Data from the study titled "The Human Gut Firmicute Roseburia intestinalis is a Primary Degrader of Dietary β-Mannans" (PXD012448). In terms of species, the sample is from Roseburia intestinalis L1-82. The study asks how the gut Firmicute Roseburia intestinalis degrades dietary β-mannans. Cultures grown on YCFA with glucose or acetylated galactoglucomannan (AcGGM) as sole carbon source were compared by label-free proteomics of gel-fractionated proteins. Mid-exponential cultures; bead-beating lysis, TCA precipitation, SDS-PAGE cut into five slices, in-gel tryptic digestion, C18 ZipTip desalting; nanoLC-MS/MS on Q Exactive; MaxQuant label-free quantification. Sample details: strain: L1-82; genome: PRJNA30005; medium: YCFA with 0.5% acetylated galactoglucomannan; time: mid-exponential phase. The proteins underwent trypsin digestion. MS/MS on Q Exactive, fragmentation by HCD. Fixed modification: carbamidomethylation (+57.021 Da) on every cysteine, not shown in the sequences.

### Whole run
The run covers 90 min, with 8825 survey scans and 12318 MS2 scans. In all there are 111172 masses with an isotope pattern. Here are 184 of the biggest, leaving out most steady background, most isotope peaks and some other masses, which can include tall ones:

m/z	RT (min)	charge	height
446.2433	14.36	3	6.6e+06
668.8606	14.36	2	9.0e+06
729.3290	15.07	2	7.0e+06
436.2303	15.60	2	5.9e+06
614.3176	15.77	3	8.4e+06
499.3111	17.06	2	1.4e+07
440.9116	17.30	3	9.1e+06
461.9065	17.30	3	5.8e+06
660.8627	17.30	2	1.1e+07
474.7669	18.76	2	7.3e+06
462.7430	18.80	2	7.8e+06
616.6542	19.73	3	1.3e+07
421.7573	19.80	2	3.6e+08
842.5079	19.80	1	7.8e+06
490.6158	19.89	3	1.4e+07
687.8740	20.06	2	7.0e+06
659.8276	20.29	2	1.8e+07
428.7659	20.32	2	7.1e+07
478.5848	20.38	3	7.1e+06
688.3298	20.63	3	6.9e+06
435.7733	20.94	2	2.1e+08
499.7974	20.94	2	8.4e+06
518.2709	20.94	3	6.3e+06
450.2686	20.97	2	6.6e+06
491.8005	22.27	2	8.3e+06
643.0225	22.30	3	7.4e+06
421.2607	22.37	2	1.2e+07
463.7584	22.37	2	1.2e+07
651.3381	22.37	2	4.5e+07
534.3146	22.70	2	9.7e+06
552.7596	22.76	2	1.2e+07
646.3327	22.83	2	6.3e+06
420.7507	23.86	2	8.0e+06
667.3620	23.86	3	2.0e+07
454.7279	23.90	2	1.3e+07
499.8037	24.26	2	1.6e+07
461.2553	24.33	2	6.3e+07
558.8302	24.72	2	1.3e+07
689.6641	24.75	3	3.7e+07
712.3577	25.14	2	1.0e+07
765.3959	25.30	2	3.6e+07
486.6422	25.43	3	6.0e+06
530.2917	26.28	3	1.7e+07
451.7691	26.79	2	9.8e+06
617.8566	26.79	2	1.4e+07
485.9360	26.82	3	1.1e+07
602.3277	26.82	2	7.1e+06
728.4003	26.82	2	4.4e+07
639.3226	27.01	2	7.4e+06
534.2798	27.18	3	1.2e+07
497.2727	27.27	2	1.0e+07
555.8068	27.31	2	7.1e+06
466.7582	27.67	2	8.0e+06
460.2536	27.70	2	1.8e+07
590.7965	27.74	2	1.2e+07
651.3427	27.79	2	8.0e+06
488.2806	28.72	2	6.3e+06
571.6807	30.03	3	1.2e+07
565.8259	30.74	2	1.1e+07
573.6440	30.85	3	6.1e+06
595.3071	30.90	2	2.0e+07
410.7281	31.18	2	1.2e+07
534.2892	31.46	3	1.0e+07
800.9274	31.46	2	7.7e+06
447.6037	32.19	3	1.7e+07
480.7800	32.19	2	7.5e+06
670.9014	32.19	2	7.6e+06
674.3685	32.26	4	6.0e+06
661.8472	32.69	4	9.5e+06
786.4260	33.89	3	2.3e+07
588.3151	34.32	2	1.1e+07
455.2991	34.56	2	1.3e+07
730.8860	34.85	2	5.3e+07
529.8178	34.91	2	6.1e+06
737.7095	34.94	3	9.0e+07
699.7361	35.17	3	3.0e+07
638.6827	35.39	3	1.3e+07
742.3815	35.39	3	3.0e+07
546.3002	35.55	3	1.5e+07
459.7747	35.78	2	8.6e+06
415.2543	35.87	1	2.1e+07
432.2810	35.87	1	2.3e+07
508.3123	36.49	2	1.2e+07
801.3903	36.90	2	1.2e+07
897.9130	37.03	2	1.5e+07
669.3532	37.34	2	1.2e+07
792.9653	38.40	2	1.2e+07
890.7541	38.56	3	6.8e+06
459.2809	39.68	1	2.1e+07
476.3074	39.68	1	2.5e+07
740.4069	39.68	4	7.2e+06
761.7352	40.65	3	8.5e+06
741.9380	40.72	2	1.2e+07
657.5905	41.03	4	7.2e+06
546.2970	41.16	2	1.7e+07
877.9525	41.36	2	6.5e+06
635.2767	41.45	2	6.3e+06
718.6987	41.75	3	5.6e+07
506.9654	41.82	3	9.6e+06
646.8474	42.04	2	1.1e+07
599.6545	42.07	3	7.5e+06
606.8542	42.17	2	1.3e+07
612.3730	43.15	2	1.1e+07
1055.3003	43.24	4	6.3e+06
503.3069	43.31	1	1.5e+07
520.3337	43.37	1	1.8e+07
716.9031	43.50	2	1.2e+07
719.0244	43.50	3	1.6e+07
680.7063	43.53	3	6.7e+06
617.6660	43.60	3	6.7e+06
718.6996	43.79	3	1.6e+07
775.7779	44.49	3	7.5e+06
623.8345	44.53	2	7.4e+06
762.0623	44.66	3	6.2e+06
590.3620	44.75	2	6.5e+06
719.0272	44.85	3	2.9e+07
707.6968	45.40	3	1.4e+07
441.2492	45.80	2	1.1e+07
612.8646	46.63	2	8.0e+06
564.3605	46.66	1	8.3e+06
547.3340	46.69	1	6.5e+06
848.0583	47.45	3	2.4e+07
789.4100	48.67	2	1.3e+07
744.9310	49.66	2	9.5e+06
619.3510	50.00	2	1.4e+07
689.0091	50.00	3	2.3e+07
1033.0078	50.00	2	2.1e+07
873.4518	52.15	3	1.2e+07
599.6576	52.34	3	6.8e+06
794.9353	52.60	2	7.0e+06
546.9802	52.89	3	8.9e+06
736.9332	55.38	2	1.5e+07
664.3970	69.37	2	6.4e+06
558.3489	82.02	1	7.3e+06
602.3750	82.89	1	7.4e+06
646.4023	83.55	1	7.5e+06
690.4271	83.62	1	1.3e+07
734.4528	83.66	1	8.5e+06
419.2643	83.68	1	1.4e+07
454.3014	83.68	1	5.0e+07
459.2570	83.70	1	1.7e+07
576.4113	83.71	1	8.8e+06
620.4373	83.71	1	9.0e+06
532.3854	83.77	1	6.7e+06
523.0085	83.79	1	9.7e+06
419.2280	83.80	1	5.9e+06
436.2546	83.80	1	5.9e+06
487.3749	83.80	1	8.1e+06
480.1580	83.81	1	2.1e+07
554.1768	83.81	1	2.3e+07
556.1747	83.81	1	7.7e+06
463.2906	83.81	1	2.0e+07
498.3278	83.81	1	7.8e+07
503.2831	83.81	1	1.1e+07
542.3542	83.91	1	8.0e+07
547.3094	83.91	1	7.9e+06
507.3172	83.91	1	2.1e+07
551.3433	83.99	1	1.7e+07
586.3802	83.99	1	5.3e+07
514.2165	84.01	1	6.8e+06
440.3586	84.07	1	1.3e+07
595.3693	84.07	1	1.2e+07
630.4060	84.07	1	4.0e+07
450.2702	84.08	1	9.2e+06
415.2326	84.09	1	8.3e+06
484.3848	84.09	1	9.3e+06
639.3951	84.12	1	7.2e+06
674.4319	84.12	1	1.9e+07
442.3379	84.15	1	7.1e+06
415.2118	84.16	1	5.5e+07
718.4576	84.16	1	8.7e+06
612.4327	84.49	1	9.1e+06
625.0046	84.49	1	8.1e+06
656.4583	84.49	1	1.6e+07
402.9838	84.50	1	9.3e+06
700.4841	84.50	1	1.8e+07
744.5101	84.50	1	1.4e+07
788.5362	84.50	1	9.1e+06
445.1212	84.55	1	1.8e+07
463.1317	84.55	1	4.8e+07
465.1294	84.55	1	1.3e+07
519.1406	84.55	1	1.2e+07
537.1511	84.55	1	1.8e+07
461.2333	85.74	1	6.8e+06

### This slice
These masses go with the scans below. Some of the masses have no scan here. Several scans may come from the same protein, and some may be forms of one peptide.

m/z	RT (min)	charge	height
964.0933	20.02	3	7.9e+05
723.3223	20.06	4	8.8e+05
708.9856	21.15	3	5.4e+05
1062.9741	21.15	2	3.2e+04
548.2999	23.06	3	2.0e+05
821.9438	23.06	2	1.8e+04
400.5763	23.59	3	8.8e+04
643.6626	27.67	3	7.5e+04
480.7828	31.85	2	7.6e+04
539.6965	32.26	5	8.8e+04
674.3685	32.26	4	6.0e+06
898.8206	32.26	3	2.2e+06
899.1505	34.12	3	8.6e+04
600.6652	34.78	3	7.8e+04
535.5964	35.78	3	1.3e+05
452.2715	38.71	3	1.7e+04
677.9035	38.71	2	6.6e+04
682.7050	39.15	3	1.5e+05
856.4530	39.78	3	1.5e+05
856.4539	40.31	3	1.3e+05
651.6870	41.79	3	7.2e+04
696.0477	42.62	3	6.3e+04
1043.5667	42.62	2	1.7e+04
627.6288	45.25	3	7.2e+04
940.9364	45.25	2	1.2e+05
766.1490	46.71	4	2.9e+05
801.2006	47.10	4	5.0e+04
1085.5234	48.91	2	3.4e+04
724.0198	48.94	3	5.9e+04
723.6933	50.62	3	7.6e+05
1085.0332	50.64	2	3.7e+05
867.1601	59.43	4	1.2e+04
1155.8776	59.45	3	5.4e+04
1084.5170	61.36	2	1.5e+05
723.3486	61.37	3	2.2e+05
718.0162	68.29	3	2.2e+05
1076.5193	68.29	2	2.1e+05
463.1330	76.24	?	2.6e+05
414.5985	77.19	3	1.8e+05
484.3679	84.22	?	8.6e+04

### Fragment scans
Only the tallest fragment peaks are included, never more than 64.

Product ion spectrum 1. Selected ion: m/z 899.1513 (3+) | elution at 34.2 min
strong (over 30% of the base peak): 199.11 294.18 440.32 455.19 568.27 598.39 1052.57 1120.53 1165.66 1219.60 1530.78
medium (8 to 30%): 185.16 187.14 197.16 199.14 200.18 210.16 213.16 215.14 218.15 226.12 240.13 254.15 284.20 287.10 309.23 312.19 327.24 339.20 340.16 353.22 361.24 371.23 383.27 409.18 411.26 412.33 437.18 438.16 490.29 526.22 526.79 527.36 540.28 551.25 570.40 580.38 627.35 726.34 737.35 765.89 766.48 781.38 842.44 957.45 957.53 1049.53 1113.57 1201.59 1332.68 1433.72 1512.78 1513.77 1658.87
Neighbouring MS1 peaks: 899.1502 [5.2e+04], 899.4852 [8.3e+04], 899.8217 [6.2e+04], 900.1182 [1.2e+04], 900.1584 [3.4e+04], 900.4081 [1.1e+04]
Top hit: KVVISAPAGNDLPTIVYN[Deamidated]TNHETLK
Estimated probability: 0.95
Fragment assignments:
- y3, 361.24
- y4, 490.29
- y5, 627.35
- y7, 842.44
- y9, 1120.53
- y10, 1219.60
- y11, 1332.68
- y12, 1433.72
- y13, 1530.78
- y13++, 765.89
- y19++, 1049.53
- b3, 327.24
- b4, 440.32
- b5, 527.36
- b6, 598.39
- b8, 766.48
- b11, 1052.57
- b11++, 526.79
- b12, 1165.66
- y10-H2O, 1201.59
- y13-H2O, 1512.78
- b2-H2O, 210.16
- b3-H2O, 309.23
- b6-H2O, 580.38
- a2, 200.18
- a4, 412.33
- a6, 570.40
- internal VI-CO, 185.16
- internal TI-CO, 187.14
- internal PT, 199.11
- internal VV, 199.14
- internal VI, 213.16
- internal TI, 215.14
- internal PAG, 226.12
- internal APA, 240.13
- internal GND, 287.10
- internal LPT-H2O, 294.18
- internal LPT, 312.19
- internal PAGN, 340.16
- internal VISA, 371.23
- internal PTIV, 411.26
- internal PAGND, 455.19
- internal PAGNDL, 568.27

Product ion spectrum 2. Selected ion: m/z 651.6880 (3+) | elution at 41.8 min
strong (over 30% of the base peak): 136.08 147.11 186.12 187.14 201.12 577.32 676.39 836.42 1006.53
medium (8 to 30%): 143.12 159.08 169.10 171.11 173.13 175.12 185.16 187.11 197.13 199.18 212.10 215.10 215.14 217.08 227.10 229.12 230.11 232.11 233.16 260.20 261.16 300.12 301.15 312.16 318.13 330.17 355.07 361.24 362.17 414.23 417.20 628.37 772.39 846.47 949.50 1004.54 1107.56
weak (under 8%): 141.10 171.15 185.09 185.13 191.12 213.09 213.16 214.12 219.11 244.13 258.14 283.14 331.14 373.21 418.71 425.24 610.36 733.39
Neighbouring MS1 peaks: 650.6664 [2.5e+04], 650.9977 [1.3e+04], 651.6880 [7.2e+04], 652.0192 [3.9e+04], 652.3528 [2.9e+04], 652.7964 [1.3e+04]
Top hit: GKDITIFATGLCVSETLK
Estimated probability: 0.99
Fragment assignments:
- y1, 147.11
- y2, 260.20
- y3, 361.24
- y5, 577.32
- y6, 676.39
- y7, 836.42
- y7++, 418.71
- y8, 949.50
- y9, 1006.53
- y10, 1107.56
- b2, 186.12
- b3, 301.15
- b4, 414.23
- b5++, 258.14
- b6, 628.37
- b8, 846.47
- b10, 1004.54
- b2-NH3, 169.10
- b3-H2O, 283.14
- b6-H2O, 610.36
- internal GL-CO, 143.12
- internal TG, 159.08
- internal GL, 171.11
- internal VS, 187.11
- internal IT-CO, 187.14
- internal FA-CO, 191.12
- internal IT-H2O, 197.13
- internal DI-CO, 201.12
- internal ATG-H2O, 212.10
- internal IT, 215.14
- internal SE, 217.08
- internal FA, 219.11
- internal DI, 229.12
- internal ATG, 230.11
- internal IF-CO, 233.16
- internal KD, 244.13
- internal IF, 261.16
- internal SET-H2O, 300.12
- internal DIT-H2O, 312.16
- internal SET, 318.13
- internal DIT, 330.17
- internal GLC, 331.14
- internal VSET, 417.20

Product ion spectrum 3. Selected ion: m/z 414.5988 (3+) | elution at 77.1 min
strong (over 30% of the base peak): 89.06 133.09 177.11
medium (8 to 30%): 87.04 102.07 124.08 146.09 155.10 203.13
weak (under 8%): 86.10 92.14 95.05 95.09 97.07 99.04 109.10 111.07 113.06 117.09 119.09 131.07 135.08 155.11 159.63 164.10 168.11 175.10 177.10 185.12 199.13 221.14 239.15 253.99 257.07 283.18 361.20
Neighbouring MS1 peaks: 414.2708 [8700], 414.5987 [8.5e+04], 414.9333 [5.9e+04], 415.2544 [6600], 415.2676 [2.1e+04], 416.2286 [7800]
Top hit: none found

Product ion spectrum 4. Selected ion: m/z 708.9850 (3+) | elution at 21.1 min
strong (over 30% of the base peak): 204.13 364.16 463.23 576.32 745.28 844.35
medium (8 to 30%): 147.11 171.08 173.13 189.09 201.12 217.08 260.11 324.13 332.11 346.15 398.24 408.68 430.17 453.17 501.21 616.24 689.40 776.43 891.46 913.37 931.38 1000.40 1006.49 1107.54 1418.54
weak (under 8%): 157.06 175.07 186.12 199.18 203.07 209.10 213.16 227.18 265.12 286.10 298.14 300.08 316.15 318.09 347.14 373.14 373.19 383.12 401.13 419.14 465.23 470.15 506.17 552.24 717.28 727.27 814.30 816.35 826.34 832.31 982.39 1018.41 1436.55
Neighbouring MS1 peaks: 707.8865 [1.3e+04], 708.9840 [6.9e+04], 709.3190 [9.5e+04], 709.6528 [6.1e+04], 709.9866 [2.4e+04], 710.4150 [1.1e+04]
Top hit: YEHADEVSSTDDSIIVCGK
Estimated probability: 0.99
Fragment assignments:
- y1, 147.11
- y2, 204.13
- y3, 364.16
- y4, 463.23
- y5, 576.32
- y6, 689.40
- y7, 776.43
- y8, 891.46
- y9, 1006.49
- y10, 1107.54
- b3, 430.17
- b4, 501.21
- b5, 616.24
- b6, 745.28
- b6++, 373.14
- b7, 844.35
- b8, 931.38
- b9, 1018.41
- b13, 1436.55
- y2-H2O, 186.12
- y3-H2O, 346.15
- y3-NH3, 347.14
- b6-H2O, 727.27
- b7-H2O, 826.34
- b8-H2O, 913.37
- b9-H2O, 1000.40
- b13-H2O, 1418.54
- a2, 265.12
- a6, 717.28
- a7, 816.35
- internal SS-H2O, 157.06
- internal ST-H2O, 171.08
- internal SI-CO, 173.13
- internal SS, 175.07
- internal ST, 189.09
- internal II-CO, 199.18
- internal SI, 201.12
- internal DS, 203.07
- internal HA, 209.10
- internal IV, 213.16
- internal TD, 217.08
- internal II, 227.18
- internal VC, 260.11
- internal EVS-H2O, 298.14
- internal DDS-H2O, 300.08
- internal EVS, 316.15
- internal DDS, 318.09
- internal HAD, 324.13
- internal TDD, 332.11
- internal IVC, 373.19
- internal STDD, 419.14
- internal EHAD, 453.17

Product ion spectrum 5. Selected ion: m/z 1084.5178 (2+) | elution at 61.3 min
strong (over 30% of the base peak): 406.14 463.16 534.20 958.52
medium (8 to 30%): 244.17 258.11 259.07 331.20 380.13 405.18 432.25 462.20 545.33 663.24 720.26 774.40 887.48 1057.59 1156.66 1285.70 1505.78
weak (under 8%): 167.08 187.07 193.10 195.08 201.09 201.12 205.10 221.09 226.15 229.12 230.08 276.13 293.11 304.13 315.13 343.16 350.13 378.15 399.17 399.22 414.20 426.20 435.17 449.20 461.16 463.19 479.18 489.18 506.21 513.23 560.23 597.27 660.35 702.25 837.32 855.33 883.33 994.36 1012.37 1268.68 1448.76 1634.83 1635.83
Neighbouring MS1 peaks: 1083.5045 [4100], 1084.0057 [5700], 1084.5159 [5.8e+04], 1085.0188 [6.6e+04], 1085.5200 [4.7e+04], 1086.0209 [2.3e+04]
Top hit: [Gln->pyro-Glu]-QM[Oxidation]FGAEGYEVVAINDLTSPK
Estimated probability: 0.99
Fragment assignments:
- y2, 244.17
- y3, 331.20
- y4, 432.25
- y5, 545.33
- y6, 660.35
- y7, 774.40
- y8, 887.48
- y9, 958.52
- y10, 1057.59
- y11, 1156.66
- y12, 1285.70
- y13, 1448.76
- y14, 1505.78
- y15, 1634.83
- b2, 259.07
- b3, 406.14
- b4, 463.16
- b5, 534.20
- b6, 663.24
- b7, 720.26
- b8, 883.33
- b9, 1012.37
- y2-H2O, 226.15
- y12-NH3, 1268.68
- b2-CH4SO, 195.08
- b4-CH4SO, 399.17
- b7-H2O, 702.25
- b9-H2O, 994.36
- a3, 378.15
- a4, 435.17
- a5, 506.21
- a8, 855.33
- internal EG, 187.07
- internal GY-CO, 193.10
- internal AE, 201.09
- internal EV-CO, 201.12
- internal FG, 205.10
- internal GY, 221.09
- internal EV, 229.12
- internal ND, 230.08
- internal GAE, 258.11
- internal FGA, 276.13
- internal YE, 293.11
- internal GAEG, 315.13
- internal IND, 343.16
- internal EGY, 350.13
- internal EVVA, 399.22
- internal FGAE, 405.18
- internal AIND, 414.20
- internal GYEV, 449.20
- internal EGYE, 479.18
- y15 13C, 1635.83

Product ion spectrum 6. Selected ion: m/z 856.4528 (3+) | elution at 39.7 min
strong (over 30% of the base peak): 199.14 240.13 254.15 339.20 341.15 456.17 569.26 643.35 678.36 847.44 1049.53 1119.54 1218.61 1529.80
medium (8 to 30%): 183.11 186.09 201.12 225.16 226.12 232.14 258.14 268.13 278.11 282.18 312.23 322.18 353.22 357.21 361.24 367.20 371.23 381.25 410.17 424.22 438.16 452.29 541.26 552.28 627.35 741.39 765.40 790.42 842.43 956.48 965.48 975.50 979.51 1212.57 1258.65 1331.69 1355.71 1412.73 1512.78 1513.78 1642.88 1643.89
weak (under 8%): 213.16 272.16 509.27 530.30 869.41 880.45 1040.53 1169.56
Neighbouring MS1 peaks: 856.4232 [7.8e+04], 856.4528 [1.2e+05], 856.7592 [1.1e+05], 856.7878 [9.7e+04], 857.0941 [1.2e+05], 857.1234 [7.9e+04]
Compared with scan 1, the neutral mass is about 128.10 Da lighter. The peaks in common include that scan's y3, y5, y7 and y19++. Moved by the same mass: scan 1's b3 to 199.14 (b2 here), b4 to 312.23 (b3 here).
Top hit: VVISAPAGN[Deamidated]DLPTIVYNTNHETLK
Estimated probability: 0.95
Fragment assignments:
- y3, 361.24
- y5, 627.35
- y6, 741.39
- y7, 842.43
- y8, 956.48
- y9, 1119.54
- y10, 1218.61
- y11, 1331.69
- y13, 1529.80
- y13++, 765.40
- y14, 1642.88
- y17++, 965.48
- y19++, 1049.53
- b2, 199.14
- b3, 312.23
- y13-NH3, 1512.78
- y19-H2O++, 1040.53
- b4-H2O, 381.25
- b5-H2O, 452.29
- internal PAG, 226.12
- internal APA, 240.13
- internal ISA-H2O, 254.15
- internal ISA, 272.16
- internal PAGN[Deamidated], 341.15
- internal VISA, 371.23
- internal PAGN[Deamidated]D, 456.17
- internal PAGN[Deamidated]DL, 569.26
- y13-NH3 13C, 1513.78
- y14 13C, 1643.89

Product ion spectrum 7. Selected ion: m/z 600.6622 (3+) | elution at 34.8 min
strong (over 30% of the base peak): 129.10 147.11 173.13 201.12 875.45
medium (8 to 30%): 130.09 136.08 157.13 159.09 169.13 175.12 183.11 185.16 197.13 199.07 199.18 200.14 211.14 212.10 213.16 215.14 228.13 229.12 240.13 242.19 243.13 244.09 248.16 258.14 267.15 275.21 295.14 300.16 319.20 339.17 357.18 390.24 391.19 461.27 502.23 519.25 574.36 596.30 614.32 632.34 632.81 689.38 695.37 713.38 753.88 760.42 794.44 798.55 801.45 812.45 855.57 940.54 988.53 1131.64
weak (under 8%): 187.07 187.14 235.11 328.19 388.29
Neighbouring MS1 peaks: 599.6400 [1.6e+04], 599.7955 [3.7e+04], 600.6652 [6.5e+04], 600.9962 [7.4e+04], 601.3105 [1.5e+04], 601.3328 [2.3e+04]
Top hit: EKENLVVLDADLAAATK
Estimated probability: 0.99
Fragment assignments:
- y1, 147.11
- y2, 248.16
- y3, 319.20
- y4, 390.24
- y5, 461.27
- y6, 574.36
- y7, 689.38
- y8, 760.42
- y9, 875.45
- y10, 988.53
- b2, 258.14
- b5, 614.32
- b6, 713.38
- b7, 812.45
- y1-H2O, 129.10
- y1-NH3, 130.09
- b2-H2O, 240.13
- b5-H2O, 596.30
- b6-H2O, 695.37
- b7-H2O, 794.44
- internal LDA, 300.16
- internal VLD, 328.19
- internal ENL-H2O, 339.17
- internal ENL, 357.18

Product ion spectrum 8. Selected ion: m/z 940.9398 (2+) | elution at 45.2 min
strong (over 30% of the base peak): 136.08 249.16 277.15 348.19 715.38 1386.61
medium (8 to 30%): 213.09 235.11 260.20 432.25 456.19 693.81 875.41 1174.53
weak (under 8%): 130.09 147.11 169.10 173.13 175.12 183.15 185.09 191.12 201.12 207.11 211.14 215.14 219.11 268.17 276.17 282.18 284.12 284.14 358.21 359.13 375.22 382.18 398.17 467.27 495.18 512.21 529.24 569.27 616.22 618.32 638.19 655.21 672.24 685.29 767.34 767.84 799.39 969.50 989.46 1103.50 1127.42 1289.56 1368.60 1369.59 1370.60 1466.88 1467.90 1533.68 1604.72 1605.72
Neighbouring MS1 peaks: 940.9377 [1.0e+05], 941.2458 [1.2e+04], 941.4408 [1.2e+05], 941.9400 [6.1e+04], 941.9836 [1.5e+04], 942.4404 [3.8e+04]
Top hit: IYAFPDANNCPWGDLK
Estimated probability: 0.99
Fragment assignments:
- y1, 147.11
- y2, 260.20
- y3, 375.22
- y4, 432.25
- y5, 618.32
- y6, 715.38
- y7, 875.41
- y8, 989.46
- y9, 1103.50
- y10, 1174.53
- y11, 1289.56
- y12, 1386.61
- y12++, 693.81
- y13, 1533.68
- y13++, 767.34
- y14, 1604.72
- b2, 277.15
- b3, 348.19
- y1-NH3, 130.09
- y12-H2O, 1368.60
- y12-NH3, 1369.59
- y12-NH3++, 685.29
- a2, 249.16
- internal PD-CO, 185.09
- internal AF-CO, 191.12
- internal YA-CO, 207.11
- internal PD, 213.09
- internal AF, 219.11
- internal YA, 235.11
- internal PDA, 284.12
- internal PW, 284.14
- internal WGD, 359.13
- internal YAF, 382.18
- internal PDAN, 398.17
- internal PWGD, 456.19
- internal PDANN, 512.21
- internal PWGDL, 569.27
- internal PDANNC, 672.24
- imm Y, 136.08
- y13++ 13C, 767.84
- y12-NH3 13C, 1370.60
- y14 13C, 1605.72

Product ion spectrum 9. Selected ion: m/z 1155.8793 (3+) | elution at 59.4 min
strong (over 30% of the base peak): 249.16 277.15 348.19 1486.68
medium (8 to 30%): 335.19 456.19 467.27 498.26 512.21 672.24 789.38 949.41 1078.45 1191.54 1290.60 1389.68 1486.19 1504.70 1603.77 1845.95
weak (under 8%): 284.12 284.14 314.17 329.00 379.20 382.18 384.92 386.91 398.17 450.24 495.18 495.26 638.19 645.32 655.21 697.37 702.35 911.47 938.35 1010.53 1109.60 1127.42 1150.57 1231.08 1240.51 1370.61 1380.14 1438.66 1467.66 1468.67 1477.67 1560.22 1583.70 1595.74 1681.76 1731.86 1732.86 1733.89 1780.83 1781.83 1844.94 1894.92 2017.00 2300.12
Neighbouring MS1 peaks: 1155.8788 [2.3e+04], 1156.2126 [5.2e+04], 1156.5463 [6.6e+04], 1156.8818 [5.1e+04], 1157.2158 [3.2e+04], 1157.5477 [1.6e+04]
Against scan 8, this peptide measures about 1584.75 Da heavier. Recurring here: scan 8's b2 and b3. Moved by the same mass, divided by the ion's charge: that scan's y1 to 1731.86 (y15 here), y2 to 1844.94 (y16 here), y4 to 2017.00 (y18 here), y6 to 2300.12 (y20 here), y12++ to 1486.19 (y26++ here).
Top hit: IYAFPDANNCPWGDLKVDVVLECSGFYTSK
Estimated probability: 0.99
Fragment assignments:
- y3, 335.19
- y4, 498.26
- y5, 645.32
- y6, 702.35
- y7, 789.38
- y8, 949.41
- y9, 1078.45
- y10, 1191.54
- y11, 1290.60
- y12, 1389.68
- y13, 1504.70
- y14, 1603.77
- y15, 1731.86
- y16, 1844.94
- y18, 2017.00
- y20, 2300.12
- y20++, 1150.57
- y24++, 1380.14
- y26++, 1486.19
- b2, 277.15
- b3, 348.19
- b4, 495.26
- y13-H2O, 1486.68
- y26-NH3++, 1477.67
- a2, 249.16
- a4, 467.27
- internal PDA, 284.12
- internal PW, 284.14
- internal VDV, 314.17
- internal YAF, 382.18
- internal PDAN, 398.17
- internal PWGD, 456.19
- internal PDANN, 512.21
- internal PDANNC, 672.24
- internal PWGDLK, 697.37
- y15 13C, 1732.86
- y16 13C, 1845.95

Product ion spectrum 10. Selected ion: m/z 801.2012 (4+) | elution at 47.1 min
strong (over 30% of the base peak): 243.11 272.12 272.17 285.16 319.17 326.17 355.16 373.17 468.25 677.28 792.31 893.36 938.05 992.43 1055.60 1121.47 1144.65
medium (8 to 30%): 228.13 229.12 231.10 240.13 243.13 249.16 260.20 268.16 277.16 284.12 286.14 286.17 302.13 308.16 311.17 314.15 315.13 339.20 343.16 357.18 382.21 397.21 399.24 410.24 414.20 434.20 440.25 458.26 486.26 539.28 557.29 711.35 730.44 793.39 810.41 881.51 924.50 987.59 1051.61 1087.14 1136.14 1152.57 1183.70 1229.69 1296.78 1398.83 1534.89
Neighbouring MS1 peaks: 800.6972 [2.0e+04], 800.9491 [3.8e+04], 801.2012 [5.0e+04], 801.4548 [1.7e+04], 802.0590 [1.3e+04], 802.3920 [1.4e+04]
Top hit: AAETLAANGIDAQVINIHTIKPLDEELVLK as its M+2 isotope
Estimated probability: 0.80
Next best: AAETLAAN[Deamidated]GIDAQVINIHTIKPLDEELVLK as its M+1 isotope, probability 0.15; AAETLAADGIDAQVINIHTIKPLDEELVLK as its M+1 isotope, probability 0.05
Fragment assignments (first sequence):
- y2, 260.20
- y6, 730.44
- y9, 1055.60
- y10, 1183.70
- y11, 1296.78
- y13, 1534.89
- y15++, 881.51
- y16++, 938.05
- y17++, 987.59
- y18++, 1051.61
- y19++, 1087.14
- y20++, 1144.65
- y22++, 1229.69
- b3, 272.12
- b4, 373.17
- b5, 486.26
- b6, 557.29
- y20-NH3++, 1136.14
- b4-H2O, 355.16
- b5-H2O, 468.25
- b6-H2O, 539.28
- a5, 458.26
- internal ANG, 243.11
- internal TLA-H2O, 268.16
- internal AET-H2O, 284.12
- internal NGI, 285.16
- internal GID, 286.14
- internal TLA, 286.17
- internal AET, 302.13
- internal AANG, 314.15
- internal DAQ, 315.13
- internal PLD, 326.17
- internal GIDA, 357.18
- internal DAQV, 414.20

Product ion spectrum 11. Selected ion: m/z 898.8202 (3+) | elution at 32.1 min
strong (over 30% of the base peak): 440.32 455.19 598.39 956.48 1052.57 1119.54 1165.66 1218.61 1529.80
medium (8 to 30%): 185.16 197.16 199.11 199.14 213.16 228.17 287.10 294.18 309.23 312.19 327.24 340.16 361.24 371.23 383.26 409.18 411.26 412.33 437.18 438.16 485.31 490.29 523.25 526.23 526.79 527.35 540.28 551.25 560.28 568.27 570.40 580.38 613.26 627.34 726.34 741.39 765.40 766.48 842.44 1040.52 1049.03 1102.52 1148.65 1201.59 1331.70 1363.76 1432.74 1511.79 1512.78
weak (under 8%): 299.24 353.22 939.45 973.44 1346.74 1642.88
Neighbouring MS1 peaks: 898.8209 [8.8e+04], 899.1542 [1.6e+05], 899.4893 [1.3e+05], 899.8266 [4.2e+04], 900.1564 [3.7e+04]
Against scan 1, the neutral mass is about 0.99 Da lighter. The peaks in common include scan 1's b8, b11, b11++, b12, y3, y4, y5 and y7. Moved by the same mass: that scan's y9 to 1119.54, y10 to 1218.61, y11 to 1331.70, y12 to 1432.74, y13 to 1529.80.
Top hit: KVVISAPAGNDLPTIVYNTNHETLK
Estimated probability: 0.99
Fragment assignments:
- y3, 361.24
- y4, 490.29
- y5, 627.34
- y6, 741.39
- y7, 842.44
- y8, 956.48
- y9, 1119.54
- y9++, 560.28
- y10, 1218.61
- y11, 1331.70
- y12, 1432.74
- y13, 1529.80
- y13++, 765.40
- y14, 1642.88
- y19++, 1049.03
- b2, 228.17
- b3, 327.24
- b4, 440.32
- b5, 527.35
- b6, 598.39
- b8, 766.48
- b11, 1052.57
- b11++, 526.79
- b12, 1165.66
- b14, 1363.76
- y8-NH3, 939.45
- y9-NH3, 1102.52
- y10-NH3, 1201.59
- y13-H2O, 1511.79
- y13-NH3, 1512.78
- y19-NH3++, 1040.52
- b3-H2O, 309.23
- b6-H2O, 580.38
- b14-NH3, 1346.74
- a3, 299.24
- a4, 412.33
- a6, 570.40
- internal VI-CO, 185.16
- internal PT, 199.11
- internal VV, 199.14
- internal VI, 213.16
- internal GND, 287.10
- internal LPT-H2O, 294.18
- internal LPT, 312.19
- internal PAGN, 340.16
- internal VISA, 371.23
- internal PTIV, 411.26
- internal PAGND, 455.19
- internal PAGNDL, 568.27

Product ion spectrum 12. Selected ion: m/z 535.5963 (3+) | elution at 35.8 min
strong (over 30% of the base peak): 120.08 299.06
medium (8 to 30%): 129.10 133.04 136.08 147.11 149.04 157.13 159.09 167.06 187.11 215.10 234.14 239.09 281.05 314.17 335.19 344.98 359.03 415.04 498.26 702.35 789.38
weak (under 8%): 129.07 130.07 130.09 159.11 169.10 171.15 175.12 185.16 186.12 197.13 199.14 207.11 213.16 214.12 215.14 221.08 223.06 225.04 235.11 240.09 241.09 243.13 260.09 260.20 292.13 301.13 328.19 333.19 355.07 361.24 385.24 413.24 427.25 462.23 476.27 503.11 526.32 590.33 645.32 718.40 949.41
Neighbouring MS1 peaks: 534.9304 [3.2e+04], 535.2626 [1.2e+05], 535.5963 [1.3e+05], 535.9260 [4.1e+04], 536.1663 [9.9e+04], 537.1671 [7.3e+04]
Top hit: VDVVLECSGFYTSK as its M+1 isotope
Estimated probability: 0.99
Fragment assignments:
- y1, 147.11
- y2, 234.14
- y3, 335.19
- y4, 498.26
- y5, 645.32
- y6, 702.35
- y7, 789.38
- y8, 949.41
- b2, 215.10
- b3, 314.17
- b4, 413.24
- b5, 526.32
- y1-H2O, 129.10
- y1-NH3, 130.09
- a2, 187.11
- a4, 385.24
- internal SGF, 292.13
- internal DVVL, 427.25
- imm F, 120.08
- imm C(cam), 133.04
- imm Y, 136.08

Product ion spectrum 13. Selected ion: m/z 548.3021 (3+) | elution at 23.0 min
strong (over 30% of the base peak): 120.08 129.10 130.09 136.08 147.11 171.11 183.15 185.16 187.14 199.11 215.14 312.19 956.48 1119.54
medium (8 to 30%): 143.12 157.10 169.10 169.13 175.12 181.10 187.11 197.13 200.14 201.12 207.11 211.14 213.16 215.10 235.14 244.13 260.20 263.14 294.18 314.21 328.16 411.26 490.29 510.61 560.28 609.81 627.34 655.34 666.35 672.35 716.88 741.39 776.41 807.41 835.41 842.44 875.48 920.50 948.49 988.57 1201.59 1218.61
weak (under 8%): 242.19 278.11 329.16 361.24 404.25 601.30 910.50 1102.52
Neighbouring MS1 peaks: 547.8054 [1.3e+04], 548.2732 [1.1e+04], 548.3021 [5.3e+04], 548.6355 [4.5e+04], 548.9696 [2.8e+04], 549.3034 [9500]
Compared with scan 11, the neutral mass is about 1051.55 Da lighter. Shared peaks include scan 11's y4, y5, y6, y7, y8, y9, y9++ and y10.
Top hit: LPTIVYNTNHETLK
Estimated probability: 0.99
Fragment assignments:
- y1, 147.11
- y2, 260.20
- y3, 361.24
- y4, 490.29
- y5, 627.34
- y6, 741.39
- y7, 842.44
- y8, 956.48
- y9, 1119.54
- y9++, 560.28
- y10, 1218.61
- y10++, 609.81
- y11++, 666.35
- y12++, 716.88
- y13+++, 510.61
- b2, 211.14
- b3, 312.19
- y1-H2O, 129.10
- y1-NH3, 130.09
- y2-H2O, 242.19
- y9-NH3, 1102.52
- y10-NH3, 1201.59
- y10-NH3++, 601.30
- b3-H2O, 294.18
- a2, 183.15
- internal TIV, 314.21
- internal PTIV, 411.26
- imm Y, 136.08

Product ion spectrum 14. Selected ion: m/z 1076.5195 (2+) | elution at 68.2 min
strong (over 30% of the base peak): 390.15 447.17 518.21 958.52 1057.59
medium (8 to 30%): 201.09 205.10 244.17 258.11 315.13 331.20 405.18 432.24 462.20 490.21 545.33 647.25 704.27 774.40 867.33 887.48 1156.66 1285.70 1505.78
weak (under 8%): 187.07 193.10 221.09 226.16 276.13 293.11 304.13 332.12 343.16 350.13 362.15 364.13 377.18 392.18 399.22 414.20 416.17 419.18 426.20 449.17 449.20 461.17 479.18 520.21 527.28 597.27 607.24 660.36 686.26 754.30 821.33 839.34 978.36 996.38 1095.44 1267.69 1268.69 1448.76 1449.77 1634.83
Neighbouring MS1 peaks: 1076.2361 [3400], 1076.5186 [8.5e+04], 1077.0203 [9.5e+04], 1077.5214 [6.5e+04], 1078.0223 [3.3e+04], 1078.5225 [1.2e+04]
Against scan 5, this peptide measures about 16.00 Da lighter. Shared peaks include scan 5's y8, y9, y10, y11, y12, y13, y14 and y15. Shifted by that mass: that scan's b3 to 390.15, b4 to 447.17, b5 to 518.21, b6 to 647.25, b7 to 704.27.
Top hit: [Gln->pyro-Glu]-QMFGAEGYEVVAINDLTSPK
Estimated probability: 0.99
Fragment assignments:
- y2, 244.17
- y3, 331.20
- y4, 432.24
- y5, 545.33
- y6, 660.36
- y7, 774.40
- y8, 887.48
- y9, 958.52
- y10, 1057.59
- y11, 1156.66
- y12, 1285.70
- y13, 1448.76
- y14, 1505.78
- y15, 1634.83
- b3, 390.15
- b4, 447.17
- b5, 518.21
- b6, 647.25
- b7, 704.27
- b8, 867.33
- b9, 996.38
- b10, 1095.44
- y2-H2O, 226.16
- y12-H2O, 1267.69
- b7-H2O, 686.26
- b9-H2O, 978.36
- a3, 362.15
- a4, 419.18
- a5, 490.21
- a8, 839.34
- internal EG, 187.07
- internal GY-CO, 193.10
- internal AE, 201.09
- internal FG, 205.10
- internal GY, 221.09
- internal GAE, 258.11
- internal FGA, 276.13
- internal YE, 293.11
- internal GAEG, 315.13
- internal EGY-H2O, 332.12
- internal IND, 343.16
- internal EGY, 350.13
- internal YEV, 392.18
- internal EVVA, 399.22
- internal FGAE, 405.18
- internal AIND, 414.20
- internal GYEV, 449.20
- internal EGYE, 479.18
- y12-H2O 13C, 1268.69
- y13 13C, 1449.77

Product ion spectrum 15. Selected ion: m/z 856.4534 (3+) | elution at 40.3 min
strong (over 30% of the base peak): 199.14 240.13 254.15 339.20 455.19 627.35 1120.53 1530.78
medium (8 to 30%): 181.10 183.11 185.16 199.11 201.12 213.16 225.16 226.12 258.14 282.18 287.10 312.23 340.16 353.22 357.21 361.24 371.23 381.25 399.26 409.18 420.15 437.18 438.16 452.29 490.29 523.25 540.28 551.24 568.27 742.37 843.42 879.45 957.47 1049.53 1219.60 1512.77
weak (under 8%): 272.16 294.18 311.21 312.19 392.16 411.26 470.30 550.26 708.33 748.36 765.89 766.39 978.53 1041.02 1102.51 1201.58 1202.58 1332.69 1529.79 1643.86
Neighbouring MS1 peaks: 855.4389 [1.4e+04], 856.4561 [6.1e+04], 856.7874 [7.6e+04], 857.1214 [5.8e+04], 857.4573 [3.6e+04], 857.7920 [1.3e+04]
The same precursor as scan 6. A modification may sit on another residue here, which would move the fragments between the two sites. The peaks in common include scan 6's b2, b3, y3, y5 and y19++.
Top hit: VVISAPAGNDLPTIVYNTN[Deamidated]HETLK
Estimated probability: 0.98
Fragment assignments:
- y3, 361.24
- y4, 490.29
- y5, 627.35
- y6, 742.37
- y7, 843.42
- y8, 957.47
- y9, 1120.53
- y10, 1219.60
- y11, 1332.69
- y13, 1530.78
- y13++, 765.89
- y14, 1643.86
- y19++, 1049.53
- b2, 199.14
- b3, 312.23
- b4, 399.26
- b5, 470.30
- y9-H2O, 1102.51
- y10-H2O, 1201.58
- y13-H2O, 1512.77
- y19-NH3++, 1041.02
- b4-H2O, 381.25
- b5-H2O, 452.29
- internal PT-H2O, 181.10
- internal IS-H2O, 183.11
- internal VI-CO, 185.16
- internal PT, 199.11
- internal IS, 201.12
- internal VI, 213.16
- internal PAG, 226.12
- internal APA, 240.13
- internal ISA-H2O, 254.15
- internal ISA, 272.16
- internal GND, 287.10
- internal LPT-H2O, 294.18
- internal LPT, 312.19
- internal PAGN, 340.16
- internal VISA, 371.23
- internal PTIV, 411.26
- internal PAGND, 455.19
- internal PAGNDL, 568.27
- y13++ 13C, 766.39
- y10-H2O 13C, 1202.58

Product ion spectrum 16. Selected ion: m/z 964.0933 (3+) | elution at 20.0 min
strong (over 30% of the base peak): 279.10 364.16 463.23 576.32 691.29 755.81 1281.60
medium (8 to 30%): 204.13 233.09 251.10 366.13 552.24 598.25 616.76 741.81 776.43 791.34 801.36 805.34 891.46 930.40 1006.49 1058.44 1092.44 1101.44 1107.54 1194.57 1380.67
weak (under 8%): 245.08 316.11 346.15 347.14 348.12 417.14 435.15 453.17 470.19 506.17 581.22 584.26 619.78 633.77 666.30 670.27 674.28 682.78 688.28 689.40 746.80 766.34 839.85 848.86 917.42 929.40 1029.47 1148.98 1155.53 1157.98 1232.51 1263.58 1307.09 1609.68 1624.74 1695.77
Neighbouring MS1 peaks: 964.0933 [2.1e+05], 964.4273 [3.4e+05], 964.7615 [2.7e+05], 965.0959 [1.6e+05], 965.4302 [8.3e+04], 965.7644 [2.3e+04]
Against scan 4, the neutral mass is about 765.32 Da heavier. Recurring here: that scan's y3, y4, y5, y6, y7, y8, y9 and y10. Shifted by that mass, divided by the ion's charge: that scan's b6++ to 755.81 (b13++ here), b7 to 1609.68 (b14 here).
Top hit: YDSSQGKYEHADEVSSTDDSIIVCGK
Estimated probability: 0.99
Fragment assignments:
- y2, 204.13
- y3, 364.16
- y4, 463.23
- y5, 576.32
- y6, 689.40
- y7, 776.43
- y8, 891.46
- y9, 1006.49
- y10, 1107.54
- y11, 1194.57
- y12, 1281.60
- y13, 1380.67
- y15, 1624.74
- y16, 1695.77
- y21++, 1155.53
- b2, 279.10
- b3, 366.13
- b5, 581.22
- b7, 766.34
- b8, 929.40
- b9, 1058.44
- b10++, 598.25
- b11++, 633.77
- b12++, 691.29
- b13++, 755.81
- b14, 1609.68
- b14++, 805.34
- b15++, 848.86
- b20++, 1101.44
- b21++, 1157.98
- y3-H2O, 346.15
- y3-NH3, 347.14
- y12-H2O, 1263.58
- b3-H2O, 348.12
- b4-H2O, 435.15
- b12-NH3++, 682.78
- b13-H2O++, 746.80
- b15-H2O++, 839.85
- b20-H2O++, 1092.44
- b21-H2O++, 1148.98
- a2, 251.10
- internal DE, 245.08
- internal ADE, 316.11
- internal EHAD, 453.17

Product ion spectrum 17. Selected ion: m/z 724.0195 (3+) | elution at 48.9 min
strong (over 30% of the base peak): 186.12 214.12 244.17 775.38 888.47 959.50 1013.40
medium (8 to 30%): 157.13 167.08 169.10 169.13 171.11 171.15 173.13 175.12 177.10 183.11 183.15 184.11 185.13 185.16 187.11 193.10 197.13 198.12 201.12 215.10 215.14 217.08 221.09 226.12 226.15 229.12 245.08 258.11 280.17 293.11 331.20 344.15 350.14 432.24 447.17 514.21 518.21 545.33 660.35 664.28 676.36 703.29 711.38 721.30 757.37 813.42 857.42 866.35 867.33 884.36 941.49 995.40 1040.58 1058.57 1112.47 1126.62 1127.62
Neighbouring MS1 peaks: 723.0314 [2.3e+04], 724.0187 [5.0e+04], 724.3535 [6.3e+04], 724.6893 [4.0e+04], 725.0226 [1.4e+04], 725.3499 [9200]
Against scan 14, the neutral mass is about 18.01 Da heavier. Recurring here: that scan's y2, y3, y4, y5 and y6.
Top hit: QMFGAEGYEVVAIN[Deamidated]DLTSPK
Estimated probability: 0.99
Fragment assignments:
- y2, 244.17
- y3, 331.20
- y4, 432.24
- y5, 545.33
- y6, 660.35
- y7, 775.38
- y8, 888.47
- y9, 959.50
- y10, 1058.57
- b6, 664.28
- b7, 721.30
- b8, 884.36
- b9, 1013.40
- b10, 1112.47
- y2-H2O, 226.15
- y7-H2O, 757.37
- y9-H2O, 941.49
- b4-NH3, 447.17
- b5-NH3, 518.21
- b7-H2O, 703.29
- b8-H2O, 866.35
- b8-NH3, 867.33
- b9-H2O, 995.40
- internal AI-CO, 157.13
- internal VA, 171.11
- internal AI, 185.13
- internal GY-CO, 193.10
- internal LT-H2O, 197.13
- internal EV-CO, 201.12
- internal LT, 215.14
- internal GY, 221.09
- internal EV, 229.12
- internal GAE, 258.11
- internal YE, 293.11
- internal IN[Deamidated]D, 344.15
- internal EGY, 350.14

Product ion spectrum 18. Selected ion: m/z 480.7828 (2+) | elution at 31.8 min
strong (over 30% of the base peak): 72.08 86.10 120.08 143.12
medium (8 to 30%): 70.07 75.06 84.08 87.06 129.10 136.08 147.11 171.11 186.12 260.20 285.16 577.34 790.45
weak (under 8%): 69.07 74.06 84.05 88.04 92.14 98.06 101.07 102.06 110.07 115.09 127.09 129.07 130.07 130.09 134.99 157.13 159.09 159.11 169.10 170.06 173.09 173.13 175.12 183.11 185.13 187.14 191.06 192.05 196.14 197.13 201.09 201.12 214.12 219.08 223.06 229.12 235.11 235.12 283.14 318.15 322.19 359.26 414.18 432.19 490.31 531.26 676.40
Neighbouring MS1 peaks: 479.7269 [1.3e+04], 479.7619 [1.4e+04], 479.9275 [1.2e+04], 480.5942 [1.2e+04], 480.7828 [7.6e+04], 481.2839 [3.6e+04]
Top hit: GINVSMVLK
Estimated probability: 0.99
Fragment assignments:
- y1, 147.11
- y2, 260.20
- y3, 359.26
- y4, 490.31
- y5, 577.34
- y6, 676.40
- y7, 790.45
- b2, 171.11
- b3, 285.16
- y1-H2O, 129.10
- y1-NH3, 130.09
- a2, 143.12
- internal NV-CO, 186.12
- internal NV, 214.12
- internal SM, 219.08
- internal VSM, 318.15
- internal NVSM, 432.19
- imm V, 72.08
- imm K-NH3, 84.08
- imm L/I, 86.10
- imm N, 87.06

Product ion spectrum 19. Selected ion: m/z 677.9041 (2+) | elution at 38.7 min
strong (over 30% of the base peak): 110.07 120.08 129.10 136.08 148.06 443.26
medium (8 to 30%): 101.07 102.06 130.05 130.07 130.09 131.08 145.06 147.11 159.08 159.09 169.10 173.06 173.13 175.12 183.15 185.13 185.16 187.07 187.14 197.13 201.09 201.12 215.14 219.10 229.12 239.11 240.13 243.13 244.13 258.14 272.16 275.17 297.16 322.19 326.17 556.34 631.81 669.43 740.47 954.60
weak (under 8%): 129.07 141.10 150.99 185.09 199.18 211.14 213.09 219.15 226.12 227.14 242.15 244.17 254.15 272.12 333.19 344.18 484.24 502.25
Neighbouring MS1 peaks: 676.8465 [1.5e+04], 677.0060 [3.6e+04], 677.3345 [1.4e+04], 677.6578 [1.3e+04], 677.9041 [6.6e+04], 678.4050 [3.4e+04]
Top hit: SAIETLAILPAQK
Estimated probability: 0.99
Fragment assignments:
- y1, 147.11
- y2, 275.17
- y4, 443.26
- y5, 556.34
- y6, 669.43
- y7, 740.47
- y9, 954.60
- b2, 159.08
- b3, 272.16
- b5, 502.25
- y1-H2O, 129.10
- y1-NH3, 130.09
- y2-NH3, 258.14
- b3-H2O, 254.15
- b5-H2O, 484.24
- a2, 131.08
- a3, 244.17
- internal PAQ, 297.16
- internal IET-H2O, 326.17
- internal IET, 344.18
- imm Q, 101.07
- imm E, 102.06

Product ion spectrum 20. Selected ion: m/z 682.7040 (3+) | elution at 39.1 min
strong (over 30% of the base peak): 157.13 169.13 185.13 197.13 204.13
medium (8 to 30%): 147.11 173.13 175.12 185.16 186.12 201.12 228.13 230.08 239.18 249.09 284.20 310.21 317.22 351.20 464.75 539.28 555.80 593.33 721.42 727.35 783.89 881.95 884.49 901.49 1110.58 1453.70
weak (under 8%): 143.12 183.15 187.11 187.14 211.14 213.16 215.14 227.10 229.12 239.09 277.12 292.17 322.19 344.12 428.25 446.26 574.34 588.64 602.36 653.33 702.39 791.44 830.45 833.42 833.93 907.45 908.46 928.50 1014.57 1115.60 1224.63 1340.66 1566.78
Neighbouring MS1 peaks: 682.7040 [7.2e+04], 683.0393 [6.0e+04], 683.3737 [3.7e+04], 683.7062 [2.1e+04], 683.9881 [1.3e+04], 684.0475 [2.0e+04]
Top hit: LAVPVINDNPEYKFEIGK
Estimated probability: 0.99
Fragment assignments:
- y1, 147.11
- y2, 204.13
- y3, 317.22
- y4, 446.26
- y5, 593.33
- y6, 721.42
- y7, 884.49
- y9, 1110.58
- y9++, 555.80
- y10, 1224.63
- y12, 1453.70
- y12++, 727.35
- y13, 1566.78
- y13++, 783.89
- y14++, 833.42
- y15++, 881.95
- b2, 185.13
- b3, 284.20
- y2-H2O, 186.12
- y2-NH3, 187.11
- y4-H2O, 428.25
- a2, 157.13
- internal VP-CO, 169.13
- internal VI-CO, 185.16
- internal VP, 197.13
- internal VI, 213.16
- internal PE, 227.10
- internal IN, 228.13
- internal ND, 230.08
- internal FE, 277.12
- internal YK, 292.17
- internal PVI, 310.21
- internal NDN, 344.12
- internal PVIND, 539.28
- internal PVINDN, 653.33
- y14++ 13C, 833.93

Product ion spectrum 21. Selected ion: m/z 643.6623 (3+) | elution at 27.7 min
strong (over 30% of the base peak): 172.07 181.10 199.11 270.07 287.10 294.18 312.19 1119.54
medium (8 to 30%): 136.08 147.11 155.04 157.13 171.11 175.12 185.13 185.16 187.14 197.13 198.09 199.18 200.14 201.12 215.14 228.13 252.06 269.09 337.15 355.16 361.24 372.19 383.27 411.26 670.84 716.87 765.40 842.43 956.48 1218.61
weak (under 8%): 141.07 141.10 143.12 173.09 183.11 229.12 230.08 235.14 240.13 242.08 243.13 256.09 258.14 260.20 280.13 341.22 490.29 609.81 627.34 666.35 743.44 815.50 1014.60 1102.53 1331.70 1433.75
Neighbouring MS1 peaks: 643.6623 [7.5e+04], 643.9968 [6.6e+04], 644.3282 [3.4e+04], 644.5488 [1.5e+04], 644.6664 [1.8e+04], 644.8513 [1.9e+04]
Relative to scan 13, the neutral mass is about 286.08 Da heavier. The peaks in common include that scan's y5, y7, y8, y9, y10, y10++, y11++ and y12++.
Top hit: GNDLPTIVYNTNHETLK
Estimated probability: 0.99
Fragment assignments:
- y1, 147.11
- y2, 260.20
- y3, 361.24
- y4, 490.29
- y5, 627.34
- y7, 842.43
- y8, 956.48
- y9, 1119.54
- y10, 1218.61
- y10++, 609.81
- y11, 1331.70
- y11++, 666.35
- y12++, 716.87
- y13++, 765.40
- b2, 172.07
- b3, 287.10
- b2-NH3, 155.04
- b3-H2O, 269.09
- b3-NH3, 270.07
- internal PT-CO, 171.11
- internal PT-H2O, 181.10
- internal TI-CO, 187.14
- internal TI-H2O, 197.13
- internal PT, 199.11
- internal DL-CO, 201.12
- internal TI, 215.14
- internal DL, 229.12
- internal ND, 230.08
- internal LPT-H2O, 294.18
- internal LPT, 312.19
- internal PTIV, 411.26
- imm Y, 136.08

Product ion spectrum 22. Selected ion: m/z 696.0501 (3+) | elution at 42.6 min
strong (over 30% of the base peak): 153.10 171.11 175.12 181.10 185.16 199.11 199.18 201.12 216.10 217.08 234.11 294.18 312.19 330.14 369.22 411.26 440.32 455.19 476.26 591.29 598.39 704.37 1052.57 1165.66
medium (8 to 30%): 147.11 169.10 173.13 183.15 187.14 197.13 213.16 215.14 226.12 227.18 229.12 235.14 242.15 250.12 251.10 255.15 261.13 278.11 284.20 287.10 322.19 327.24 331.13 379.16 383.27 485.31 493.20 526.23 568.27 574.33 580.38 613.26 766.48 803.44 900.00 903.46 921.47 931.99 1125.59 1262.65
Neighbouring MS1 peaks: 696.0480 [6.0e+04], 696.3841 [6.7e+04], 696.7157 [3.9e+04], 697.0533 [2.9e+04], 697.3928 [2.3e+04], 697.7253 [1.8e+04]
Compared with scan 11, the neutral mass is about 608.31 Da lighter. Recurring here: that scan's b3, b4, b6, b8, b11 and b12. Shifted by that mass: scan 11's y13 to 921.47 (y8 here).
Top hit: KVVISAPAGNDLPTIVYNTN
Estimated probability: 0.90
Fragment assignments:
- y2, 234.11
- y8, 921.47
- b3, 327.24
- b4, 440.32
- b6, 598.39
- b8, 766.48
- b11, 1052.57
- b12, 1165.66
- y2-H2O, 216.10
- y2-NH3, 217.08
- y3-H2O, 330.14
- y3-NH3, 331.13
- y4-H2O, 493.20
- y8-H2O, 903.46
- b6-H2O, 580.38
- b12-H2O++, 574.33
- internal PAG, 226.12
- internal GND, 287.10
- internal LPT-H2O, 294.18
- internal LPT, 312.19
- internal YNT, 379.16
- internal PTIV, 411.26
- internal PAGND, 455.19
- internal PAGNDL, 568.27

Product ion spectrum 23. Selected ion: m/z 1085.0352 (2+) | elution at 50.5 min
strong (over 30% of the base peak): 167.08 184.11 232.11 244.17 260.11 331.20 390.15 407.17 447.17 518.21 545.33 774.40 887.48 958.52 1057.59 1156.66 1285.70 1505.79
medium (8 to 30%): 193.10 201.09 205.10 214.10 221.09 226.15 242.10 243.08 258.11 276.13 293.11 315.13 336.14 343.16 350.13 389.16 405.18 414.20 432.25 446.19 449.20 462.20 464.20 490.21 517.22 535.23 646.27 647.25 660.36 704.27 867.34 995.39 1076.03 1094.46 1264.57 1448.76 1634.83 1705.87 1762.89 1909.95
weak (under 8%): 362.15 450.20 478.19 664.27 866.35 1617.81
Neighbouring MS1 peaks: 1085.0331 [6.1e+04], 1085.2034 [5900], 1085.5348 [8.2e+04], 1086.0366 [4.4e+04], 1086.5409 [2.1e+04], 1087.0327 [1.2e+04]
Against scan 17, the neutral mass is about 0.98 Da lighter. Recurring here: scan 17's b6, y2, y3, y4, y5 and y6. Moved by the same mass: scan 17's y7 to 774.40, y8 to 887.48, y9 to 958.52, y10 to 1057.59.
Top hit: QMFGAEGYEVVAINDLTSPK
Estimated probability: 0.99
Fragment assignments:
- y2, 244.17
- y3, 331.20
- y4, 432.25
- y5, 545.33
- y6, 660.36
- y7, 774.40
- y8, 887.48
- y9, 958.52
- y10, 1057.59
- y11, 1156.66
- y12, 1285.70
- y13, 1448.76
- y14, 1505.79
- y15, 1634.83
- y16, 1705.87
- y17, 1762.89
- y18, 1909.95
- b2, 260.11
- b3, 407.17
- b4, 464.20
- b5, 535.23
- b6, 664.27
- y2-H2O, 226.15
- y15-NH3, 1617.81
- b2-H2O, 242.10
- b2-NH3, 243.08
- b3-H2O, 389.16
- b3-NH3, 390.15
- b4-H2O, 446.19
- b4-NH3, 447.17
- b5-H2O, 517.22
- b5-NH3, 518.21
- b6-H2O, 646.27
- b6-NH3, 647.25
- b7-NH3, 704.27
- b8-H2O, 866.35
- b8-NH3, 867.34
- b9-H2O, 995.39
- b10-H2O, 1094.46
- b12-H2O, 1264.57
- a2, 232.11
- precursor-H2O++, 1076.03
- internal GY-CO, 193.10
- internal AE, 201.09
- internal FG, 205.10
- internal GY, 221.09
- internal GAE, 258.11
- internal FGA, 276.13
- internal YE, 293.11
- internal GAEG, 315.13
- internal MFG, 336.14
- internal IND, 343.16
- internal EGY, 350.13
- internal FGAE, 405.18
- internal AIND, 414.20
- internal GYEV, 449.20

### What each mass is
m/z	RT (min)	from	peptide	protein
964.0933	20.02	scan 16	YDSSQGKYEHADEVSSTDDSIIVCGK	gap
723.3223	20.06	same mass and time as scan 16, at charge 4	YDSSQGKYEHADEVSSTDDSIIVCGK	gap
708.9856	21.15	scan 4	YEHADEVSSTDDSIIVCGK	gap
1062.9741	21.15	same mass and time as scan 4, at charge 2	YEHADEVSSTDDSIIVCGK	gap
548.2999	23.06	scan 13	LPTIVYNTNHETLK	gap
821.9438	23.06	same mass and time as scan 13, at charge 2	LPTIVYNTNHETLK	gap
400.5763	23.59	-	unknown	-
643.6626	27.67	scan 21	GNDLPTIVYNTNHETLK	gap
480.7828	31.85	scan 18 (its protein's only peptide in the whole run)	GINVSMVLK	lacC (rests on one peptide)
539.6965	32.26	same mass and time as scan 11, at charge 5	KVVISAPAGNDLPTIVYNTNHETLK	gap
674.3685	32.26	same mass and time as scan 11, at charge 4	KVVISAPAGNDLPTIVYNTNHETLK	gap
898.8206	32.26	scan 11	KVVISAPAGNDLPTIVYNTNHETLK	gap
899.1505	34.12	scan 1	KVVISAPAGNDLPTIVYN[Deamidated]TNHETLK	gap
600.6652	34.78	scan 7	EKENLVVLDADLAAATK	1-deoxy-D-xylulose-5-phosphate synthase (A0AAQ2Z6S1)
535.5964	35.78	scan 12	VDVVLECSGFYTSK as its M+1 isotope	gap
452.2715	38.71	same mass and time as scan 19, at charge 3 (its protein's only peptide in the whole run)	SAIETLAILPAQK	Glycoside hydrolase family 125 protein (C7G9U1) (rests on one peptide)
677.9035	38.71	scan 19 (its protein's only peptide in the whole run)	SAIETLAILPAQK	Glycoside hydrolase family 125 protein (C7G9U1) (rests on one peptide)
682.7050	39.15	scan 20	LAVPVINDNPEYKFEIGK	1-deoxy-D-xylulose-5-phosphate synthase (A0AAQ2Z6S1)
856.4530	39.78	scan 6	VVISAPAGN[Deamidated]DLPTIVYNTNHETLK	gap
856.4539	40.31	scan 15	VVISAPAGNDLPTIVYNTN[Deamidated]HETLK	gap
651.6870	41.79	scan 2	GKDITIFATGLCVSETLK	1-deoxy-D-xylulose-5-phosphate synthase (A0AAQ2Z6S1)
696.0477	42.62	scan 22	KVVISAPAGNDLPTIVYNTN	gap
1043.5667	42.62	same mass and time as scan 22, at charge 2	KVVISAPAGNDLPTIVYNTN	gap
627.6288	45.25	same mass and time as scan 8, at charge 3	IYAFPDANNCPWGDLK	gap
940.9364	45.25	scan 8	IYAFPDANNCPWGDLK	gap
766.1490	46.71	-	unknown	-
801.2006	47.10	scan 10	AAETLAANGIDAQVINIHTIKPLDEELVLK as its M+2 isotope (uncertain)	1-deoxy-D-xylulose-5-phosphate synthase (A0AAQ2Z6S1)
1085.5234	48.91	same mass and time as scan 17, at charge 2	QMFGAEGYEVVAIN[Deamidated]DLTSPK	gap
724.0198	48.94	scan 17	QMFGAEGYEVVAIN[Deamidated]DLTSPK	gap
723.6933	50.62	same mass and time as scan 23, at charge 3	QMFGAEGYEVVAINDLTSPK	gap
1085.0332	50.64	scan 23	QMFGAEGYEVVAINDLTSPK	gap
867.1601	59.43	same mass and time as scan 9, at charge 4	IYAFPDANNCPWGDLKVDVVLECSGFYTSK	gap
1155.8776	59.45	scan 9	IYAFPDANNCPWGDLKVDVVLECSGFYTSK	gap
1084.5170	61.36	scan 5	[Gln->pyro-Glu]-QM[Oxidation]FGAEGYEVVAINDLTSPK	gap
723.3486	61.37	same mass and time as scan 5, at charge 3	[Gln->pyro-Glu]-QM[Oxidation]FGAEGYEVVAINDLTSPK	gap
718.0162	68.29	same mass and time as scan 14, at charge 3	[Gln->pyro-Glu]-QMFGAEGYEVVAINDLTSPK	gap
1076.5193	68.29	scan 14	[Gln->pyro-Glu]-QMFGAEGYEVVAINDLTSPK	gap
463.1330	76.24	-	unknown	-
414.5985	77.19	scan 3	unknown	-
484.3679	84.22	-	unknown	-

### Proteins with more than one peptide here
- Scans 1, 4, 5, 6, 8, 9, 11, 12, 13, 14, 15, 16, 17, 21, 22 and 23: 11 peptides of Glyceraldehyde-3-phosphate dehydrogenase (gap, C7GDN3). These scans cover residues 20-39, 47-72, 76-105 and 118-142 of its 338 residues.
- Scans 2, 7, 10 and 20: 4 peptides of 1-deoxy-D-xylulose-5-phosphate synthase (dxs_2, A0AAQ2Z6S1). These scans cover residues 23-39, 168-185 and 192-239 of its 315 residues.